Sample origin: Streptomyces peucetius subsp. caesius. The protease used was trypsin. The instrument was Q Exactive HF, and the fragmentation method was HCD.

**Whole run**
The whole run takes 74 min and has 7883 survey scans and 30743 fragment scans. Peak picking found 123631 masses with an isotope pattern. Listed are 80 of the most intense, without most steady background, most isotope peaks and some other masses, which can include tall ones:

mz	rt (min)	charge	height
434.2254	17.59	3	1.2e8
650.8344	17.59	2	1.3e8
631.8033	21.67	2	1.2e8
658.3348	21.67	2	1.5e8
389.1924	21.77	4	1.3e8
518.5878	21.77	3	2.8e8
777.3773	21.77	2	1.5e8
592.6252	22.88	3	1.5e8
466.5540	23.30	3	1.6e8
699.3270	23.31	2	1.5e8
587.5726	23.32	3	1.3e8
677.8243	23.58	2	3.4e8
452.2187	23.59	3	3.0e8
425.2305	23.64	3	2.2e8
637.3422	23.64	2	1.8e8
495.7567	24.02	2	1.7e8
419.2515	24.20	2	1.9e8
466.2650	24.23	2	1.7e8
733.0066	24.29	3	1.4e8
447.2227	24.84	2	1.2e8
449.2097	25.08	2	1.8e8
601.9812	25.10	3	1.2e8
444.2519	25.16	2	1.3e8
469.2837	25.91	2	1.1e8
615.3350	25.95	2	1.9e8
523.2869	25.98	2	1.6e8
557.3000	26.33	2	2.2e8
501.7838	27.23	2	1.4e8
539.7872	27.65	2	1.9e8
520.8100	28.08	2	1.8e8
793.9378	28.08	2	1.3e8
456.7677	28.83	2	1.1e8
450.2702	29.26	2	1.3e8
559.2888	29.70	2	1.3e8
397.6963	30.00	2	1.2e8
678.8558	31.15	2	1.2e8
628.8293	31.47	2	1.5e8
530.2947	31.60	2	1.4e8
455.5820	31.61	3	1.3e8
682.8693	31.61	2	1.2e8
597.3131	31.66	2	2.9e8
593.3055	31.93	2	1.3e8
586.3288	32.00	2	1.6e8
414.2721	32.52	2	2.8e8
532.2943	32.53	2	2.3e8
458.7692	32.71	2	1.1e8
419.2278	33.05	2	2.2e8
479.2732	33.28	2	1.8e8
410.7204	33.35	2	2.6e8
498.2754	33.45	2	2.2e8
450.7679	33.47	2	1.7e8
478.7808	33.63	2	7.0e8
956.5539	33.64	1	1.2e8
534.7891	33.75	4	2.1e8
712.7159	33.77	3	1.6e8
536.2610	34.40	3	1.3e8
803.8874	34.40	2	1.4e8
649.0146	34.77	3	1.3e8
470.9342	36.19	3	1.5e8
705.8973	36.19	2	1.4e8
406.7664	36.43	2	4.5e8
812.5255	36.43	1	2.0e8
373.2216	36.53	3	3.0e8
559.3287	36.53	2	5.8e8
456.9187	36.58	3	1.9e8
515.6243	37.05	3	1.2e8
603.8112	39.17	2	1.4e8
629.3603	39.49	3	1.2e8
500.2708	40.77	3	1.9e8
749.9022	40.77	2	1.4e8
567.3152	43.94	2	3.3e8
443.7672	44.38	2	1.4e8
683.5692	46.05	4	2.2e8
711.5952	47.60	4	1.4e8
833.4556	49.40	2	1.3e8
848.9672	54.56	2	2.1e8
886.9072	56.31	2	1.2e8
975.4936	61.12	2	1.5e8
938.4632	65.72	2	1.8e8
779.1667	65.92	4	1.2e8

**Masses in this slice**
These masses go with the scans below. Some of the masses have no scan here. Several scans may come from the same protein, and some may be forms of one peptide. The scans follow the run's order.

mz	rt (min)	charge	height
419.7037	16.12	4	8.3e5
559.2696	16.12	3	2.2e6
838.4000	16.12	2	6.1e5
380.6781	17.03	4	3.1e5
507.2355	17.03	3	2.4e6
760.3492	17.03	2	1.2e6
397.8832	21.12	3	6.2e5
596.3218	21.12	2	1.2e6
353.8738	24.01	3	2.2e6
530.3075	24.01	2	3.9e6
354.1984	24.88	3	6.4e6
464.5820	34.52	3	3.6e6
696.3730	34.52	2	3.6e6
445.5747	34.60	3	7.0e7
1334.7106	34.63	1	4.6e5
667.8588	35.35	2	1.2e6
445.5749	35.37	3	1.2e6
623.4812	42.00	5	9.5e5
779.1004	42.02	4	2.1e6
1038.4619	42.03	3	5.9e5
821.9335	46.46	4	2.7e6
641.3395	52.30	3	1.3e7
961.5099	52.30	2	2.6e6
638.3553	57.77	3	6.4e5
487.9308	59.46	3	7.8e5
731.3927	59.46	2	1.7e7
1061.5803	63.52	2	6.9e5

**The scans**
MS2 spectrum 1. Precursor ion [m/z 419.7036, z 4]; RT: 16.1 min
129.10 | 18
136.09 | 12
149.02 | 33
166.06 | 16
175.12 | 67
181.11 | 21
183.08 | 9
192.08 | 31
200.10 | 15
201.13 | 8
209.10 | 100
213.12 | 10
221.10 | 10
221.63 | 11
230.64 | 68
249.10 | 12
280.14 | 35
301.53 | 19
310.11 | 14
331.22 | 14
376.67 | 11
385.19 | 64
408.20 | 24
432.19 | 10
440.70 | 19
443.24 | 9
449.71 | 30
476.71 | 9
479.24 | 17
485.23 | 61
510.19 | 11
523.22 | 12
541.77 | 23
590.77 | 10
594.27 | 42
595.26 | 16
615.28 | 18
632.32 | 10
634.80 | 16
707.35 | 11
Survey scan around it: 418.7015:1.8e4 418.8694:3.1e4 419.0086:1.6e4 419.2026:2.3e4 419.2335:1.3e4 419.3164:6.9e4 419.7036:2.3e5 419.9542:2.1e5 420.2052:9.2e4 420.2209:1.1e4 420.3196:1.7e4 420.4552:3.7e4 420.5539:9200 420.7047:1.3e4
Rank 1: AHAQADLAEHGDERR (very high, 99%)
Protein: Cobaltochelatase subunit CobN (cobN, A0ABY6I545)
What each peak is: {"209.10": "b2", "230.64": "y3^2+", "175.12": "y1", "385.19": "y6^2+", "485.23": "y8^2+", "594.27": "b6", "280.14": "b3", "449.71": "y7^2+", "408.20": "b4", "541.77": "y9^2+", "181.11": "a2", "440.70": "y7-H2O^2+", "615.28": "y5-NH3", "479.24": "b5", "634.80": "y11^2+", "200.10": "AQ internal", "310.11": "HGD internal", "331.22": "y2", "376.67": "y6-NH3^2+", "221.63": "y3-H2O^2+", "707.35": "b7", "590.77": "y10-NH3^2+", "632.32": "y5", "443.24": "y3-NH3", "476.71": "y8-NH3^2+"}

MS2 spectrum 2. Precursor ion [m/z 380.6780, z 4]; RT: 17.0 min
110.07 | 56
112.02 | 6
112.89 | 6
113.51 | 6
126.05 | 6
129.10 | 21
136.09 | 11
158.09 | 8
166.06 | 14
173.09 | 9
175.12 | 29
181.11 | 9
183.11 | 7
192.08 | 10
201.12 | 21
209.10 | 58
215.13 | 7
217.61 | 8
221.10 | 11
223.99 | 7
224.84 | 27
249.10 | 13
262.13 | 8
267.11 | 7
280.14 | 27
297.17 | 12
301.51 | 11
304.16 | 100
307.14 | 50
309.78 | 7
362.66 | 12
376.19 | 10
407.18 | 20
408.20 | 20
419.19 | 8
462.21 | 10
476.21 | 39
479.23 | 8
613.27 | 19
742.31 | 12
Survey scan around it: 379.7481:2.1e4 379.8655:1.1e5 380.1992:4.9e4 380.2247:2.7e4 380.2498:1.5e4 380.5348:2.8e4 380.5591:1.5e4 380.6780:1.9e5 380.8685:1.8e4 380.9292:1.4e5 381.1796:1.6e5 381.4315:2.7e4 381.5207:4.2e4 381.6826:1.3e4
Relative to scan 1, this peptide measures about 156.10 Da lighter. The peaks in common include scan 1's b2, b3, b4 and y1. Shifted by that mass, divided by the ion's charge: scan 1's y5 to 476.21 (y4 here), y6^2+ to 307.14 (y5^2+ here), y8^2+ to 407.18 (y7^2+ here).
Rank 1: AHAQADLAEHGDER (very high, 99%)
Protein: Cobaltochelatase subunit CobN (cobN, A0ABY6I545)
What each peak is: {"304.16": "y2", "209.10": "b2", "110.07": "immonium H", "307.14": "y5^2+", "476.21": "y4", "175.12": "y1", "280.14": "b3", "408.20": "b4", "407.18": "y7^2+", "613.27": "y5", "249.10": "EH-H2O internal", "742.31": "y6", "362.66": "y6-H2O^2+", "462.21": "b5-NH3", "181.11": "a2", "158.09": "y1-NH3", "262.13": "b3-H2O", "419.19": "y3", "267.11": "EH internal"}

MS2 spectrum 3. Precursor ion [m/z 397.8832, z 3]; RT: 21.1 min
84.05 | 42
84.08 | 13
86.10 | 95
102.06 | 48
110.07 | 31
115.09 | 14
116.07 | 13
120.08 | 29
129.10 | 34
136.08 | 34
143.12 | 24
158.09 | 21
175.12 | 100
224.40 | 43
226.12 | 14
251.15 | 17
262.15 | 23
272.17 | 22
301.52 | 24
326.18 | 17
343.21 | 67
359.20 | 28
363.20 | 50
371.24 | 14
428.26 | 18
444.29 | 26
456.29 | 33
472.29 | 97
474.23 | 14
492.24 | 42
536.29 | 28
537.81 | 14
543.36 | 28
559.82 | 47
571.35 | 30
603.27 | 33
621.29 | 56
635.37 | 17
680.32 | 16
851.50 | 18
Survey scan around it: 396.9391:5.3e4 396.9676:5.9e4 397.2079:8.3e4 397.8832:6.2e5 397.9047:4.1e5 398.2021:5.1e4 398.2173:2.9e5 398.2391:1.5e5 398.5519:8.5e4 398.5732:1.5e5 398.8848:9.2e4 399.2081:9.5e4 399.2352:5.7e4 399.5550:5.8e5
Rank 1: TRTLVEETSR (very high, 99%)
Protein: Cobaltochelatase subunit CobN (cobN, A0ABY6I545)
What each peak is: {"175.12": "y1", "472.29": "b4", "86.10": "immonium L/I", "621.29": "y5", "363.20": "y3", "102.06": "immonium E", "492.24": "y4", "84.05": "immonium E-H2O", "603.27": "y5-H2O", "571.35": "b5", "543.36": "a5", "359.20": "b3", "444.29": "a4", "262.15": "y2", "158.09": "y1-NH3", "371.24": "RTL internal", "474.23": "y4-H2O"}

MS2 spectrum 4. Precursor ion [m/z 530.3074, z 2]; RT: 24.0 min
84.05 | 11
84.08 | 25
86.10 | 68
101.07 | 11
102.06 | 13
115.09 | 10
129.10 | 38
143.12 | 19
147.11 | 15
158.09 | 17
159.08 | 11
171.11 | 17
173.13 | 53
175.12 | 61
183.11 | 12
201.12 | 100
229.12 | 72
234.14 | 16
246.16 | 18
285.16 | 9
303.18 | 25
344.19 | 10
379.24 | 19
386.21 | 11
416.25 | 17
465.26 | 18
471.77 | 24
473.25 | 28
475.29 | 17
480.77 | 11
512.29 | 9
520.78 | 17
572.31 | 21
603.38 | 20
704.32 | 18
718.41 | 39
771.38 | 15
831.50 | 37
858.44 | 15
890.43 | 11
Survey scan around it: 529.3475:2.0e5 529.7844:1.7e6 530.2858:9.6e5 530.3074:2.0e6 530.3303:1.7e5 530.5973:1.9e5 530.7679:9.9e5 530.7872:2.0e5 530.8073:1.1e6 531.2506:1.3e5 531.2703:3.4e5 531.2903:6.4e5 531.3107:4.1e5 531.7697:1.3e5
Rank 1: VEIDKLQSK (very high, 99%)
What each peak is: {"201.12": "a2", "229.12": "b2", "86.10": "immonium L/I", "718.41": "y6", "129.10": "y1-H2O", "831.50": "y7", "84.08": "immonium K-NH3", "471.77": "y8-H2O^2+", "603.38": "y5", "416.25": "y7^2+", "475.29": "y4", "234.14": "y2", "147.11": "y1", "102.06": "immonium E", "84.05": "immonium E-H2O", "480.77": "y8^2+", "101.07": "immonium Q", "344.19": "y3-H2O"}

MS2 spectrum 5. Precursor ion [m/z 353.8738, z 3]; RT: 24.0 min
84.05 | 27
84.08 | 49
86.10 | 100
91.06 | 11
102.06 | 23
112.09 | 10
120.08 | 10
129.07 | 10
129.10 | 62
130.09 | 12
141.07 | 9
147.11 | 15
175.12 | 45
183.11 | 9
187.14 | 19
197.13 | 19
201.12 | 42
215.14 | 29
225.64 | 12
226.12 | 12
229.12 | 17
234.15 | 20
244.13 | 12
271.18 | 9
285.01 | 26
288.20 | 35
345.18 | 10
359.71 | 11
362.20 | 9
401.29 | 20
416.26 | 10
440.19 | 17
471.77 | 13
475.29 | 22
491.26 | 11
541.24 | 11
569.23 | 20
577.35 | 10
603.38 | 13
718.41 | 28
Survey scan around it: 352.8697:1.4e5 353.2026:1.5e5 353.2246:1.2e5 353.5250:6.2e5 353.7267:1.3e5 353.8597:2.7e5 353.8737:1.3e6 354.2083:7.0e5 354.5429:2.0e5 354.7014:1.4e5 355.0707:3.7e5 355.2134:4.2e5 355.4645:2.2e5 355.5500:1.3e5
The same neutral mass as scan 4, in a different charge state and at about the same time. Shared peaks include that scan's b2, y1, y2, y4, y5, y6 and y7^2+.
Rank 1: VEIDKLQSK (very high, 99%)
What each peak is: {"86.10": "immonium L/I", "129.10": "y1-H2O", "84.08": "immonium K-NH3", "201.12": "a2", "718.41": "y6", "84.05": "immonium E-H2O", "102.06": "immonium E", "475.29": "y4", "234.15": "y2", "229.12": "b2", "147.11": "y1", "603.38": "y5", "471.77": "y8-H2O^2+", "130.09": "y1-NH3", "359.71": "y6^2+", "345.18": "y3-NH3", "416.26": "y7^2+", "362.20": "y3"}

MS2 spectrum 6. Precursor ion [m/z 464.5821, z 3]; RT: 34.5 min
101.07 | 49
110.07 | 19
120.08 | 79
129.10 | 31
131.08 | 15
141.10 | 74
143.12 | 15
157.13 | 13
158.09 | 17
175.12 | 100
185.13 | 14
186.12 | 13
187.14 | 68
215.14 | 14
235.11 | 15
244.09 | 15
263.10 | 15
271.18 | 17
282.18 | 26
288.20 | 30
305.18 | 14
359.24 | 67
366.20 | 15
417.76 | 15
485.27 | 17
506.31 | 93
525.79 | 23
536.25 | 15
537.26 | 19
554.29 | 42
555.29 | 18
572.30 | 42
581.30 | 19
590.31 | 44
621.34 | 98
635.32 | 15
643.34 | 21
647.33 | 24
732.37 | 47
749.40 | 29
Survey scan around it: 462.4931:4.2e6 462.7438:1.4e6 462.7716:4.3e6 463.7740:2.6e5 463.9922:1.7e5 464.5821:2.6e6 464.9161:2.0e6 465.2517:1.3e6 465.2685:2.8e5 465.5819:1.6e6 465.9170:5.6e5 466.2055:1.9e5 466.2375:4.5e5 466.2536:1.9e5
Rank 1: (cam)-KLGESAQDFALR (moderate, 75%) / (cam)-KIGESAQDFALR (very low, 10%)
What each peak is, assuming the first: {"175.12": "y1", "621.34": "y5", "506.31": "y4", "120.08": "immonium F", "141.10": "b2-H2O^2+", "359.24": "y3", "101.07": "immonium Q", "732.37": "y6-NH3", "572.30": "b5", "554.29": "b5-H2O", "288.20": "y2", "749.40": "y6", "282.18": "b2-NH3", "643.34": "b6", "158.09": "y1-NH3", "271.18": "y2-NH3", "485.27": "b4", "263.10": "DF internal", "244.09": "QD internal", "235.11": "DF-CO internal", "366.20": "y6-H2O^2+", "185.13": "AL internal", "157.13": "AL-CO internal", "186.12": "b1"}

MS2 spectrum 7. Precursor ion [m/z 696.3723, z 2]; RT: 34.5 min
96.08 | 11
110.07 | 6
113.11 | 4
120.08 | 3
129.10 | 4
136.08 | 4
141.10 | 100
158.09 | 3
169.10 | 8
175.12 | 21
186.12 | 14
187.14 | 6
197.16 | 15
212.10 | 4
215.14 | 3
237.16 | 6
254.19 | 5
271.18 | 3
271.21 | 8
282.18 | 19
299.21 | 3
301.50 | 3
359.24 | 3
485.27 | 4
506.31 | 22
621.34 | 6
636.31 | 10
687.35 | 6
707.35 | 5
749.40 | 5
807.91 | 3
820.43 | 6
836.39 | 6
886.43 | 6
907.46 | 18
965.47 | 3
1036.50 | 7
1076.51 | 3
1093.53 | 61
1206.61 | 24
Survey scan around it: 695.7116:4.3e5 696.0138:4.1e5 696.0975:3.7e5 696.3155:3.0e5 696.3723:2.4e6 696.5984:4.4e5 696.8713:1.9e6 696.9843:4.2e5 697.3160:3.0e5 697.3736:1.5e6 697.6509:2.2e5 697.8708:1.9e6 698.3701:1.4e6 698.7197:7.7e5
Rank 1: (cam)-KLGESAQDFALR (moderate, 75%) / (cam)-KIGESAQDFALR (very low, 10%)
What each peak is, assuming the first: {"1093.53": "y10", "1206.61": "y11", "506.31": "y4", "175.12": "y1", "282.18": "b2-NH3", "907.46": "y8", "186.12": "b1", "271.21": "a2", "1036.50": "y9", "820.43": "y7", "886.43": "b8", "621.34": "y5", "749.40": "y6", "485.27": "b4", "299.21": "b2", "158.09": "y1-NH3", "120.08": "immonium F", "359.24": "y3", "1076.51": "y10-NH3", "271.18": "y2-NH3"}

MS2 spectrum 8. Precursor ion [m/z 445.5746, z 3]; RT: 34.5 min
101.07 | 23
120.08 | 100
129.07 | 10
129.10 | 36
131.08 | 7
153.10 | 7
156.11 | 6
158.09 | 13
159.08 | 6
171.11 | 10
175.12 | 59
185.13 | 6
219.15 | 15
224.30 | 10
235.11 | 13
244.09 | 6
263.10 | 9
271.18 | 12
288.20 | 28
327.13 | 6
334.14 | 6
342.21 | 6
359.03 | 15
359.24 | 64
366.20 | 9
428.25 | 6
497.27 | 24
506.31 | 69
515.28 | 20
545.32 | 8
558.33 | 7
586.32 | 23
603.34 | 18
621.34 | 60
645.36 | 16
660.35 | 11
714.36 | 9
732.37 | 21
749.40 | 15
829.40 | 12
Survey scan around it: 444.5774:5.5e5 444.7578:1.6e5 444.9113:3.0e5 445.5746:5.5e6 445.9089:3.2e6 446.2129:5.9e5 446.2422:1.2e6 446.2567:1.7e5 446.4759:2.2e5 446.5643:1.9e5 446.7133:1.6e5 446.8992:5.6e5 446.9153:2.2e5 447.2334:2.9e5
Rank 1: KLGESAQDFALR (high, 85%) / KIGESAQDFALR (very low, 15%)
What each peak is, assuming the first: {"120.08": "immonium F", "506.31": "y4", "359.24": "y3", "621.34": "y5", "175.12": "y1", "288.20": "y2", "497.27": "b5-H2O", "101.07": "immonium Q", "586.32": "b6", "732.37": "y6-NH3", "515.28": "b5", "749.40": "y6", "235.11": "DF-CO internal", "158.09": "y1-NH3", "271.18": "y2-NH3", "829.40": "b8", "171.11": "LG internal", "263.10": "DF internal", "366.20": "y6-H2O^2+", "131.08": "SA-CO internal", "558.33": "a6", "185.13": "AL internal", "159.08": "SA internal", "334.14": "DFA internal", "428.25": "b4", "342.21": "y3-NH3", "244.09": "QD internal"}

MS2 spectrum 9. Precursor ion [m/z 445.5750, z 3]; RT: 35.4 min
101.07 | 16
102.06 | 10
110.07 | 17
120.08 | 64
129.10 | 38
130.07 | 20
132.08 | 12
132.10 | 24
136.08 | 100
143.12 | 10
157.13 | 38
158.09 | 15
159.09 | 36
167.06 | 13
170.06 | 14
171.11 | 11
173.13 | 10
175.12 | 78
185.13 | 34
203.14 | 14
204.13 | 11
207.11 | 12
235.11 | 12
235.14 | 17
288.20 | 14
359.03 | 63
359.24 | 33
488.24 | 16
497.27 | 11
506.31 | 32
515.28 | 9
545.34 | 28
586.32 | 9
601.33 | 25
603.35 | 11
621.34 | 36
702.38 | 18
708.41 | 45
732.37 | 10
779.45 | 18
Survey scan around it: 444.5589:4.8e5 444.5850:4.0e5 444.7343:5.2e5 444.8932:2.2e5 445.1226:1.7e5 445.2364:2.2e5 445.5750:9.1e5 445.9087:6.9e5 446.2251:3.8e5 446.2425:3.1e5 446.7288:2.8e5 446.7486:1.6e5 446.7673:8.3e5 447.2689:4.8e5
Same precursor as scan 8. Recurring here: that scan's b5, b6, y1, y2, y3, y4 and y5.
Rank 1: KLGESAQDFALR (high, 85%) / KIGESAQDFALR (very low, 15%)
What each peak is, assuming the first: {"175.12": "y1", "120.08": "immonium F", "621.34": "y5", "359.24": "y3", "506.31": "y4", "101.07": "immonium Q", "158.09": "y1-NH3", "288.20": "y2", "497.27": "b5-H2O", "102.06": "immonium E", "732.37": "y6-NH3", "515.28": "b5", "586.32": "b6"}

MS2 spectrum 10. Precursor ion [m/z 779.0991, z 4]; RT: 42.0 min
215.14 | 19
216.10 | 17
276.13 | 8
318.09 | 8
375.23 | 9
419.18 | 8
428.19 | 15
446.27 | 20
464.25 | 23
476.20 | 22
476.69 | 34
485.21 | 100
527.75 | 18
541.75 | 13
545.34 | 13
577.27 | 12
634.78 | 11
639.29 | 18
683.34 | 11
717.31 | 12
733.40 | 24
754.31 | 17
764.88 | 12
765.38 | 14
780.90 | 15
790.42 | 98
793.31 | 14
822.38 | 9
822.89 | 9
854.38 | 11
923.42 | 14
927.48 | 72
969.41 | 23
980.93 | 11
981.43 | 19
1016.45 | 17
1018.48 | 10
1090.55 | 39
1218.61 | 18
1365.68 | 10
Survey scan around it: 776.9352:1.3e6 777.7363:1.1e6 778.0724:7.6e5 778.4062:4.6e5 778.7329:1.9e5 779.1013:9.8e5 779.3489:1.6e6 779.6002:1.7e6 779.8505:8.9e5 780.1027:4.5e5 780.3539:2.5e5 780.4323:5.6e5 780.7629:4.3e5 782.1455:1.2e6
Rank 1: NTDTREHDIADSDDYFQYHGGMVATVR (very high, 99%)
Protein: Cobaltochelatase subunit CobN (cobN, A0ABY6I545)
What each peak is: {"485.21": "b8^2+", "790.42": "y8", "927.48": "y9", "1090.55": "y10", "476.69": "b8-NH3^2+", "733.40": "y7", "464.25": "y9^2+", "969.41": "b8", "476.20": "b8-H2O^2+", "446.27": "y4", "981.43": "y17^2+ M+1", "1218.61": "y11", "1016.45": "y18^2+", "216.10": "b2", "923.42": "y16^2+", "765.38": "y13^2+ M+1", "545.34": "y5", "541.75": "b9^2+", "577.27": "b10^2+", "764.88": "y13^2+", "717.31": "b6", "980.93": "y17^2+", "634.78": "b11^2+", "854.38": "b7", "683.34": "y12^2+", "1365.68": "y12", "822.89": "y14^2+ M+1", "375.23": "y3", "822.38": "y14^2+", "276.13": "FQ internal", "419.18": "b7-NH3^2+", "318.09": "DSD internal"}

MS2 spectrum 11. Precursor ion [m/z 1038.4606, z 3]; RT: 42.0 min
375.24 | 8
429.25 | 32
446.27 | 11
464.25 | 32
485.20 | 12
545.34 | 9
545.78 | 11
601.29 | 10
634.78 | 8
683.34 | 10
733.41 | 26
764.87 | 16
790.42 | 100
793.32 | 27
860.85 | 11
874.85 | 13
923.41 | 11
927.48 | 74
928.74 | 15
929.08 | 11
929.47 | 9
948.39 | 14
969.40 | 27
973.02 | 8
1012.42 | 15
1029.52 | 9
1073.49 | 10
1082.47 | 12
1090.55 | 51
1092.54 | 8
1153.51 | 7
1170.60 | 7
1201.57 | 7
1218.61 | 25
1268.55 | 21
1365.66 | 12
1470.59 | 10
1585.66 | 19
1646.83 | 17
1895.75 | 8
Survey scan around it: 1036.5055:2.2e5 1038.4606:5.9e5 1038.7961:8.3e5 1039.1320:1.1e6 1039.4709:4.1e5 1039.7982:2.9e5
The same neutral mass as scan 10, in a different charge state and at about the same time. The peaks in common include scan 10's y9, y9^2+, y10, y11, y12, y12^2+, y13^2+ and y16^2+.
Rank 1: NTDTREHDIADSDDYFQYHGGMVATVR (very high, 99%)
Protein: Cobaltochelatase subunit CobN (cobN, A0ABY6I545)
What each peak is: {"790.42": "y8", "927.48": "y9", "1090.55": "y10", "429.25": "y4-NH3", "464.25": "y9^2+", "793.32": "b14^2+", "969.40": "b8", "733.41": "y7", "1218.61": "y11", "1268.55": "b11", "1585.66": "b14", "764.87": "y13^2+", "1012.42": "b17^2+", "948.39": "b16^2+", "874.85": "b15^2+", "485.20": "b8^2+", "1365.66": "y12", "1082.47": "b9", "446.27": "y4", "545.78": "y10^2+", "923.41": "y16^2+", "1470.59": "b13", "683.34": "y12^2+", "601.29": "y11-NH3^2+", "545.34": "y5", "634.78": "b11^2+", "375.24": "y3", "1895.75": "b16", "1201.57": "y11-NH3", "1153.51": "b10"}

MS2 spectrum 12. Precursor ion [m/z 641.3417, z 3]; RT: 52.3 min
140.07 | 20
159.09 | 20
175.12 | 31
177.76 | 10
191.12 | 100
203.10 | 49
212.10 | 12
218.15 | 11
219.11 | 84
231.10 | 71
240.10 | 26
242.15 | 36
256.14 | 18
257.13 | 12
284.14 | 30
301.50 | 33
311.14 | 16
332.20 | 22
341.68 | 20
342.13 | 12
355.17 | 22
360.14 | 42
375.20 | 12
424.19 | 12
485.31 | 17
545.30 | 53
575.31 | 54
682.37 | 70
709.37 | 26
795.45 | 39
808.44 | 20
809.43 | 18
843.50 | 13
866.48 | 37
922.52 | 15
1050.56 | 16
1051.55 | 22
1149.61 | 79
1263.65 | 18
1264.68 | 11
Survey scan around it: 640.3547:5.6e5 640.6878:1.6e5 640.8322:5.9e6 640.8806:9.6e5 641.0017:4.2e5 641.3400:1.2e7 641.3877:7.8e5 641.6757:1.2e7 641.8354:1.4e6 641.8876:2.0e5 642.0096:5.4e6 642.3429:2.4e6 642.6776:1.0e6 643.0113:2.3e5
Rank 1: AFLQQANPWALHGIAER (very high, 99%)
Protein: Cobaltochelatase subunit CobN (cobN, A0ABY6I545)
What each peak is: {"191.12": "a2", "219.11": "b2", "1149.61": "y10", "682.37": "y6", "575.31": "y10^2+", "545.30": "y5", "795.45": "y7", "866.48": "y8", "242.15": "LQ internal", "175.12": "y1", "284.14": "PW internal", "355.17": "PWA internal", "332.20": "b3", "159.09": "immonium W", "341.68": "y6^2+", "256.14": "PW-CO internal", "1263.65": "y11", "375.20": "y3", "257.13": "QQ internal", "212.10": "NP internal"}

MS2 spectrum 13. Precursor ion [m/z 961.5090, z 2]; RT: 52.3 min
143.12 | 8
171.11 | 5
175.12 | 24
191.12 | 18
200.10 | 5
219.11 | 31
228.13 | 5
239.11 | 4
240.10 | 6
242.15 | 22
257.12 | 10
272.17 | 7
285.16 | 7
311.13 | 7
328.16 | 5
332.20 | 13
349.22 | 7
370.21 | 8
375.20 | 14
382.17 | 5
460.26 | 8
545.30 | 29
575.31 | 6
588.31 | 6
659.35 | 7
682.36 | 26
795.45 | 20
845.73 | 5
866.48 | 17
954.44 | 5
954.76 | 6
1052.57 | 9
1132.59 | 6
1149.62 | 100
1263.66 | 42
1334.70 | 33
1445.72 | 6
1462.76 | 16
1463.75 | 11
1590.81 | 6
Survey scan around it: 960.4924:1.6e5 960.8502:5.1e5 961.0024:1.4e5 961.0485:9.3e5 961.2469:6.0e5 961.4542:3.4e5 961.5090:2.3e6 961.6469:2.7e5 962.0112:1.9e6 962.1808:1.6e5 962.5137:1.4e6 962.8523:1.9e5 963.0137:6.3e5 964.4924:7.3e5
The same neutral mass as scan 12, in a different charge state and at about the same time. The peaks in common include scan 12's y3, y5, y6, y7, y8, y10, y10^2+ and y11.
Rank 1: AFLQQANPWALHGIAER (very high, 99%)
Protein: Cobaltochelatase subunit CobN (cobN, A0ABY6I545)
What each peak is: {"1149.62": "y10", "1263.66": "y11", "1334.70": "y12", "219.11": "b2", "545.30": "y5", "682.36": "y6", "175.12": "y1", "242.15": "LQ internal", "795.45": "y7", "191.12": "a2", "866.48": "y8", "1462.76": "y13", "375.20": "y3", "332.20": "b3", "257.12": "QQ internal", "1052.57": "y9", "460.26": "b4", "370.21": "LQQ internal", "143.12": "GI-CO internal", "659.35": "b6", "588.31": "b5", "1590.81": "y14", "1445.72": "y13-NH3", "1132.59": "y10-NH3", "575.31": "y10^2+", "200.10": "QA internal", "328.16": "QQA internal", "171.11": "GI internal"}

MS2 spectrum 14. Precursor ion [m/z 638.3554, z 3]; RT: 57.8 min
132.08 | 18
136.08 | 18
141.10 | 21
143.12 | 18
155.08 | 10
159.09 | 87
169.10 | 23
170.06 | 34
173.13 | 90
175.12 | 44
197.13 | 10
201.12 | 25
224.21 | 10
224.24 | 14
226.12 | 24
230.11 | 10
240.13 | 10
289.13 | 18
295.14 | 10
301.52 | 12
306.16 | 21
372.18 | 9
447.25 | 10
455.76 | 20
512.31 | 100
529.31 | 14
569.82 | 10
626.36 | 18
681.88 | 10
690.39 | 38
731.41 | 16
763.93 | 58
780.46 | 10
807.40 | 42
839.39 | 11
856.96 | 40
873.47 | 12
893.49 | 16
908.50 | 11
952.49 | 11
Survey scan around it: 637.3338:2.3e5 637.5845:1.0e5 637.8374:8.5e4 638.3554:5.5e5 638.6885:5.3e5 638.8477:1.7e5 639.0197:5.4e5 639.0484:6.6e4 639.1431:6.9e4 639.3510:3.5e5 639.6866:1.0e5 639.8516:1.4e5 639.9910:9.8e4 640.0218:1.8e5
Rank 1: TVWFQLDLPQRPVGTR (very high, 99%)
What each peak is: {"512.31": "y9^2+", "173.13": "a2", "159.09": "immonium W", "763.93": "y13^2+", "175.12": "y1", "856.96": "y14^2+", "690.39": "y12^2+", "201.12": "b2", "226.12": "PQ internal", "455.76": "y8^2+", "626.36": "y11^2+", "893.49": "y8-NH3", "529.31": "y5", "681.88": "y12-NH3^2+", "447.25": "y8-NH3^2+", "197.13": "PV internal", "569.82": "y10^2+"}

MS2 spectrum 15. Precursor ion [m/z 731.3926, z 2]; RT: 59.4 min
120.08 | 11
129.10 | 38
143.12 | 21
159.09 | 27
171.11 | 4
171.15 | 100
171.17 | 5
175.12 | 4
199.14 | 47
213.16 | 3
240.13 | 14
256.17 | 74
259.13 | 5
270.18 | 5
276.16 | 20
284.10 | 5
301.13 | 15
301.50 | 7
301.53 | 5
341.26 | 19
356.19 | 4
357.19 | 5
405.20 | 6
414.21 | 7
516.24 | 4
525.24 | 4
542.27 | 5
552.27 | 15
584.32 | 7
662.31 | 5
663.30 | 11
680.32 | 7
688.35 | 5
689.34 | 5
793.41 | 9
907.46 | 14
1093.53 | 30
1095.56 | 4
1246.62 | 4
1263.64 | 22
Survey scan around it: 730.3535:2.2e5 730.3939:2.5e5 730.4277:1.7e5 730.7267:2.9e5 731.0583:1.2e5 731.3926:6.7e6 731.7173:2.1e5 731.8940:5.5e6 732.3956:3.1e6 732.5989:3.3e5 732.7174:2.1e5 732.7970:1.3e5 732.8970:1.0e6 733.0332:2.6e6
Rank 1: VVGIWNLQFEKE (very high, 99%)
What each peak is: {"171.15": "a2", "256.17": "b3", "199.14": "b2", "1093.53": "y8", "159.09": "immonium W", "1263.64": "y10", "143.12": "GI-CO internal", "276.16": "y2", "301.13": "WN internal", "552.27": "y4", "907.46": "y7", "120.08": "immonium F", "663.30": "y5-NH3", "793.41": "y6", "414.21": "IWN internal", "680.32": "y5", "405.20": "y3", "270.18": "VGI internal", "259.13": "y2-NH3", "662.31": "y5-H2O", "357.19": "GIW internal", "1246.62": "y10-NH3", "171.11": "GI internal", "356.19": "NLQ internal"}

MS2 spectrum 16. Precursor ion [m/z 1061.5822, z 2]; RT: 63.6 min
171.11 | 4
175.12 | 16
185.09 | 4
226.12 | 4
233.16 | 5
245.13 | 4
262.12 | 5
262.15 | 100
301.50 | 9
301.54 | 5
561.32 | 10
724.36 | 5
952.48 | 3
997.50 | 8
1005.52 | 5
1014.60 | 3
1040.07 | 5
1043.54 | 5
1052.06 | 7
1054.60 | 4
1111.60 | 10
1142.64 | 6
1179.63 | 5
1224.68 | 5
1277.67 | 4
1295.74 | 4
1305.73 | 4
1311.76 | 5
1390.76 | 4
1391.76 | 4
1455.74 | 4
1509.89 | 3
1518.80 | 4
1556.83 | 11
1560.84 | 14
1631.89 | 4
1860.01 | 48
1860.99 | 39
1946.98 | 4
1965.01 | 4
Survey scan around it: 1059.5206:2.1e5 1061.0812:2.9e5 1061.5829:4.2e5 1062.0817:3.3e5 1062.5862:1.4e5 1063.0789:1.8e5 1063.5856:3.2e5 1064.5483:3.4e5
Rank 1: IFGSRPGTYGAGLLQLIDSR picked at isotope +1 (very high, 99%)
Protein: Cobaltochelatase subunit CobN (cobN, A0ABY6I545)
What each peak is: {"262.15": "y2", "1860.01": "b18", "1860.99": "y18", "175.12": "y1", "1560.84": "y15", "561.32": "b5", "1052.06": "precursor-H2O^2+", "1142.64": "y11", "233.16": "a2", "1518.80": "b15", "1305.73": "y12", "1391.76": "b14 M+1", "1390.76": "b14", "245.13": "y2-NH3", "171.11": "GL internal", "1631.89": "b16", "1277.67": "b13", "1014.60": "y9"}

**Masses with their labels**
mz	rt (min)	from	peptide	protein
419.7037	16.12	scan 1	AHAQADLAEHGDERR	cobN
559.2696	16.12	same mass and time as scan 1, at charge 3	AHAQADLAEHGDERR	cobN
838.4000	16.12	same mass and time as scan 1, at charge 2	AHAQADLAEHGDERR	cobN
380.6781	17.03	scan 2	AHAQADLAEHGDER	cobN
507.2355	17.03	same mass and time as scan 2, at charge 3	AHAQADLAEHGDER	cobN
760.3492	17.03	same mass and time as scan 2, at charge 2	AHAQADLAEHGDER	cobN
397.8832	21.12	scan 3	TRTLVEETSR	cobN
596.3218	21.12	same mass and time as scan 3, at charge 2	TRTLVEETSR	cobN
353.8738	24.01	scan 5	VEIDKLQSK	-
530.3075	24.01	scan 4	VEIDKLQSK	-
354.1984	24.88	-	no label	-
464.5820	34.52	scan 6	(cam)-KLGESAQDFALR (I or L uncertain)	-
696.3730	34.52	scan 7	(cam)-KLGESAQDFALR (I or L uncertain)	-
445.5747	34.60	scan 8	KLGESAQDFALR	-
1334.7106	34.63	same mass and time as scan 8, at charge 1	KLGESAQDFALR	-
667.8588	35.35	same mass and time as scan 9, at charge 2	KLGESAQDFALR	-
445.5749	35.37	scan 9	KLGESAQDFALR	-
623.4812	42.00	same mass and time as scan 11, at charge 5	NTDTREHDIADSDDYFQYHGGMVATVR	cobN
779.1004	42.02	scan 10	NTDTREHDIADSDDYFQYHGGMVATVR	cobN
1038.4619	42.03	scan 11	NTDTREHDIADSDDYFQYHGGMVATVR	cobN
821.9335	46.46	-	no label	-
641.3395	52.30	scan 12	AFLQQANPWALHGIAER	cobN
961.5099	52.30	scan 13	AFLQQANPWALHGIAER	cobN
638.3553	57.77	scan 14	TVWFQLDLPQRPVGTR	-
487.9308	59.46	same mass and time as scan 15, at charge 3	VVGIWNLQFEKE	-
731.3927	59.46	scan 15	VVGIWNLQFEKE	-
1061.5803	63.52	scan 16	IFGSRPGTYGAGLLQLIDSR picked at isotope +1	cobN

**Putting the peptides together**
- Scans 1, 2, 3, 10, 11, 12, 13 and 16: 6 peptides of Cobaltochelatase subunit CobN (cobN, A0ABY6I545). These scans cover residues 955-969, 974-993, 1039-1065, 1087-1096 and 1159-1175 of its 1212 residues.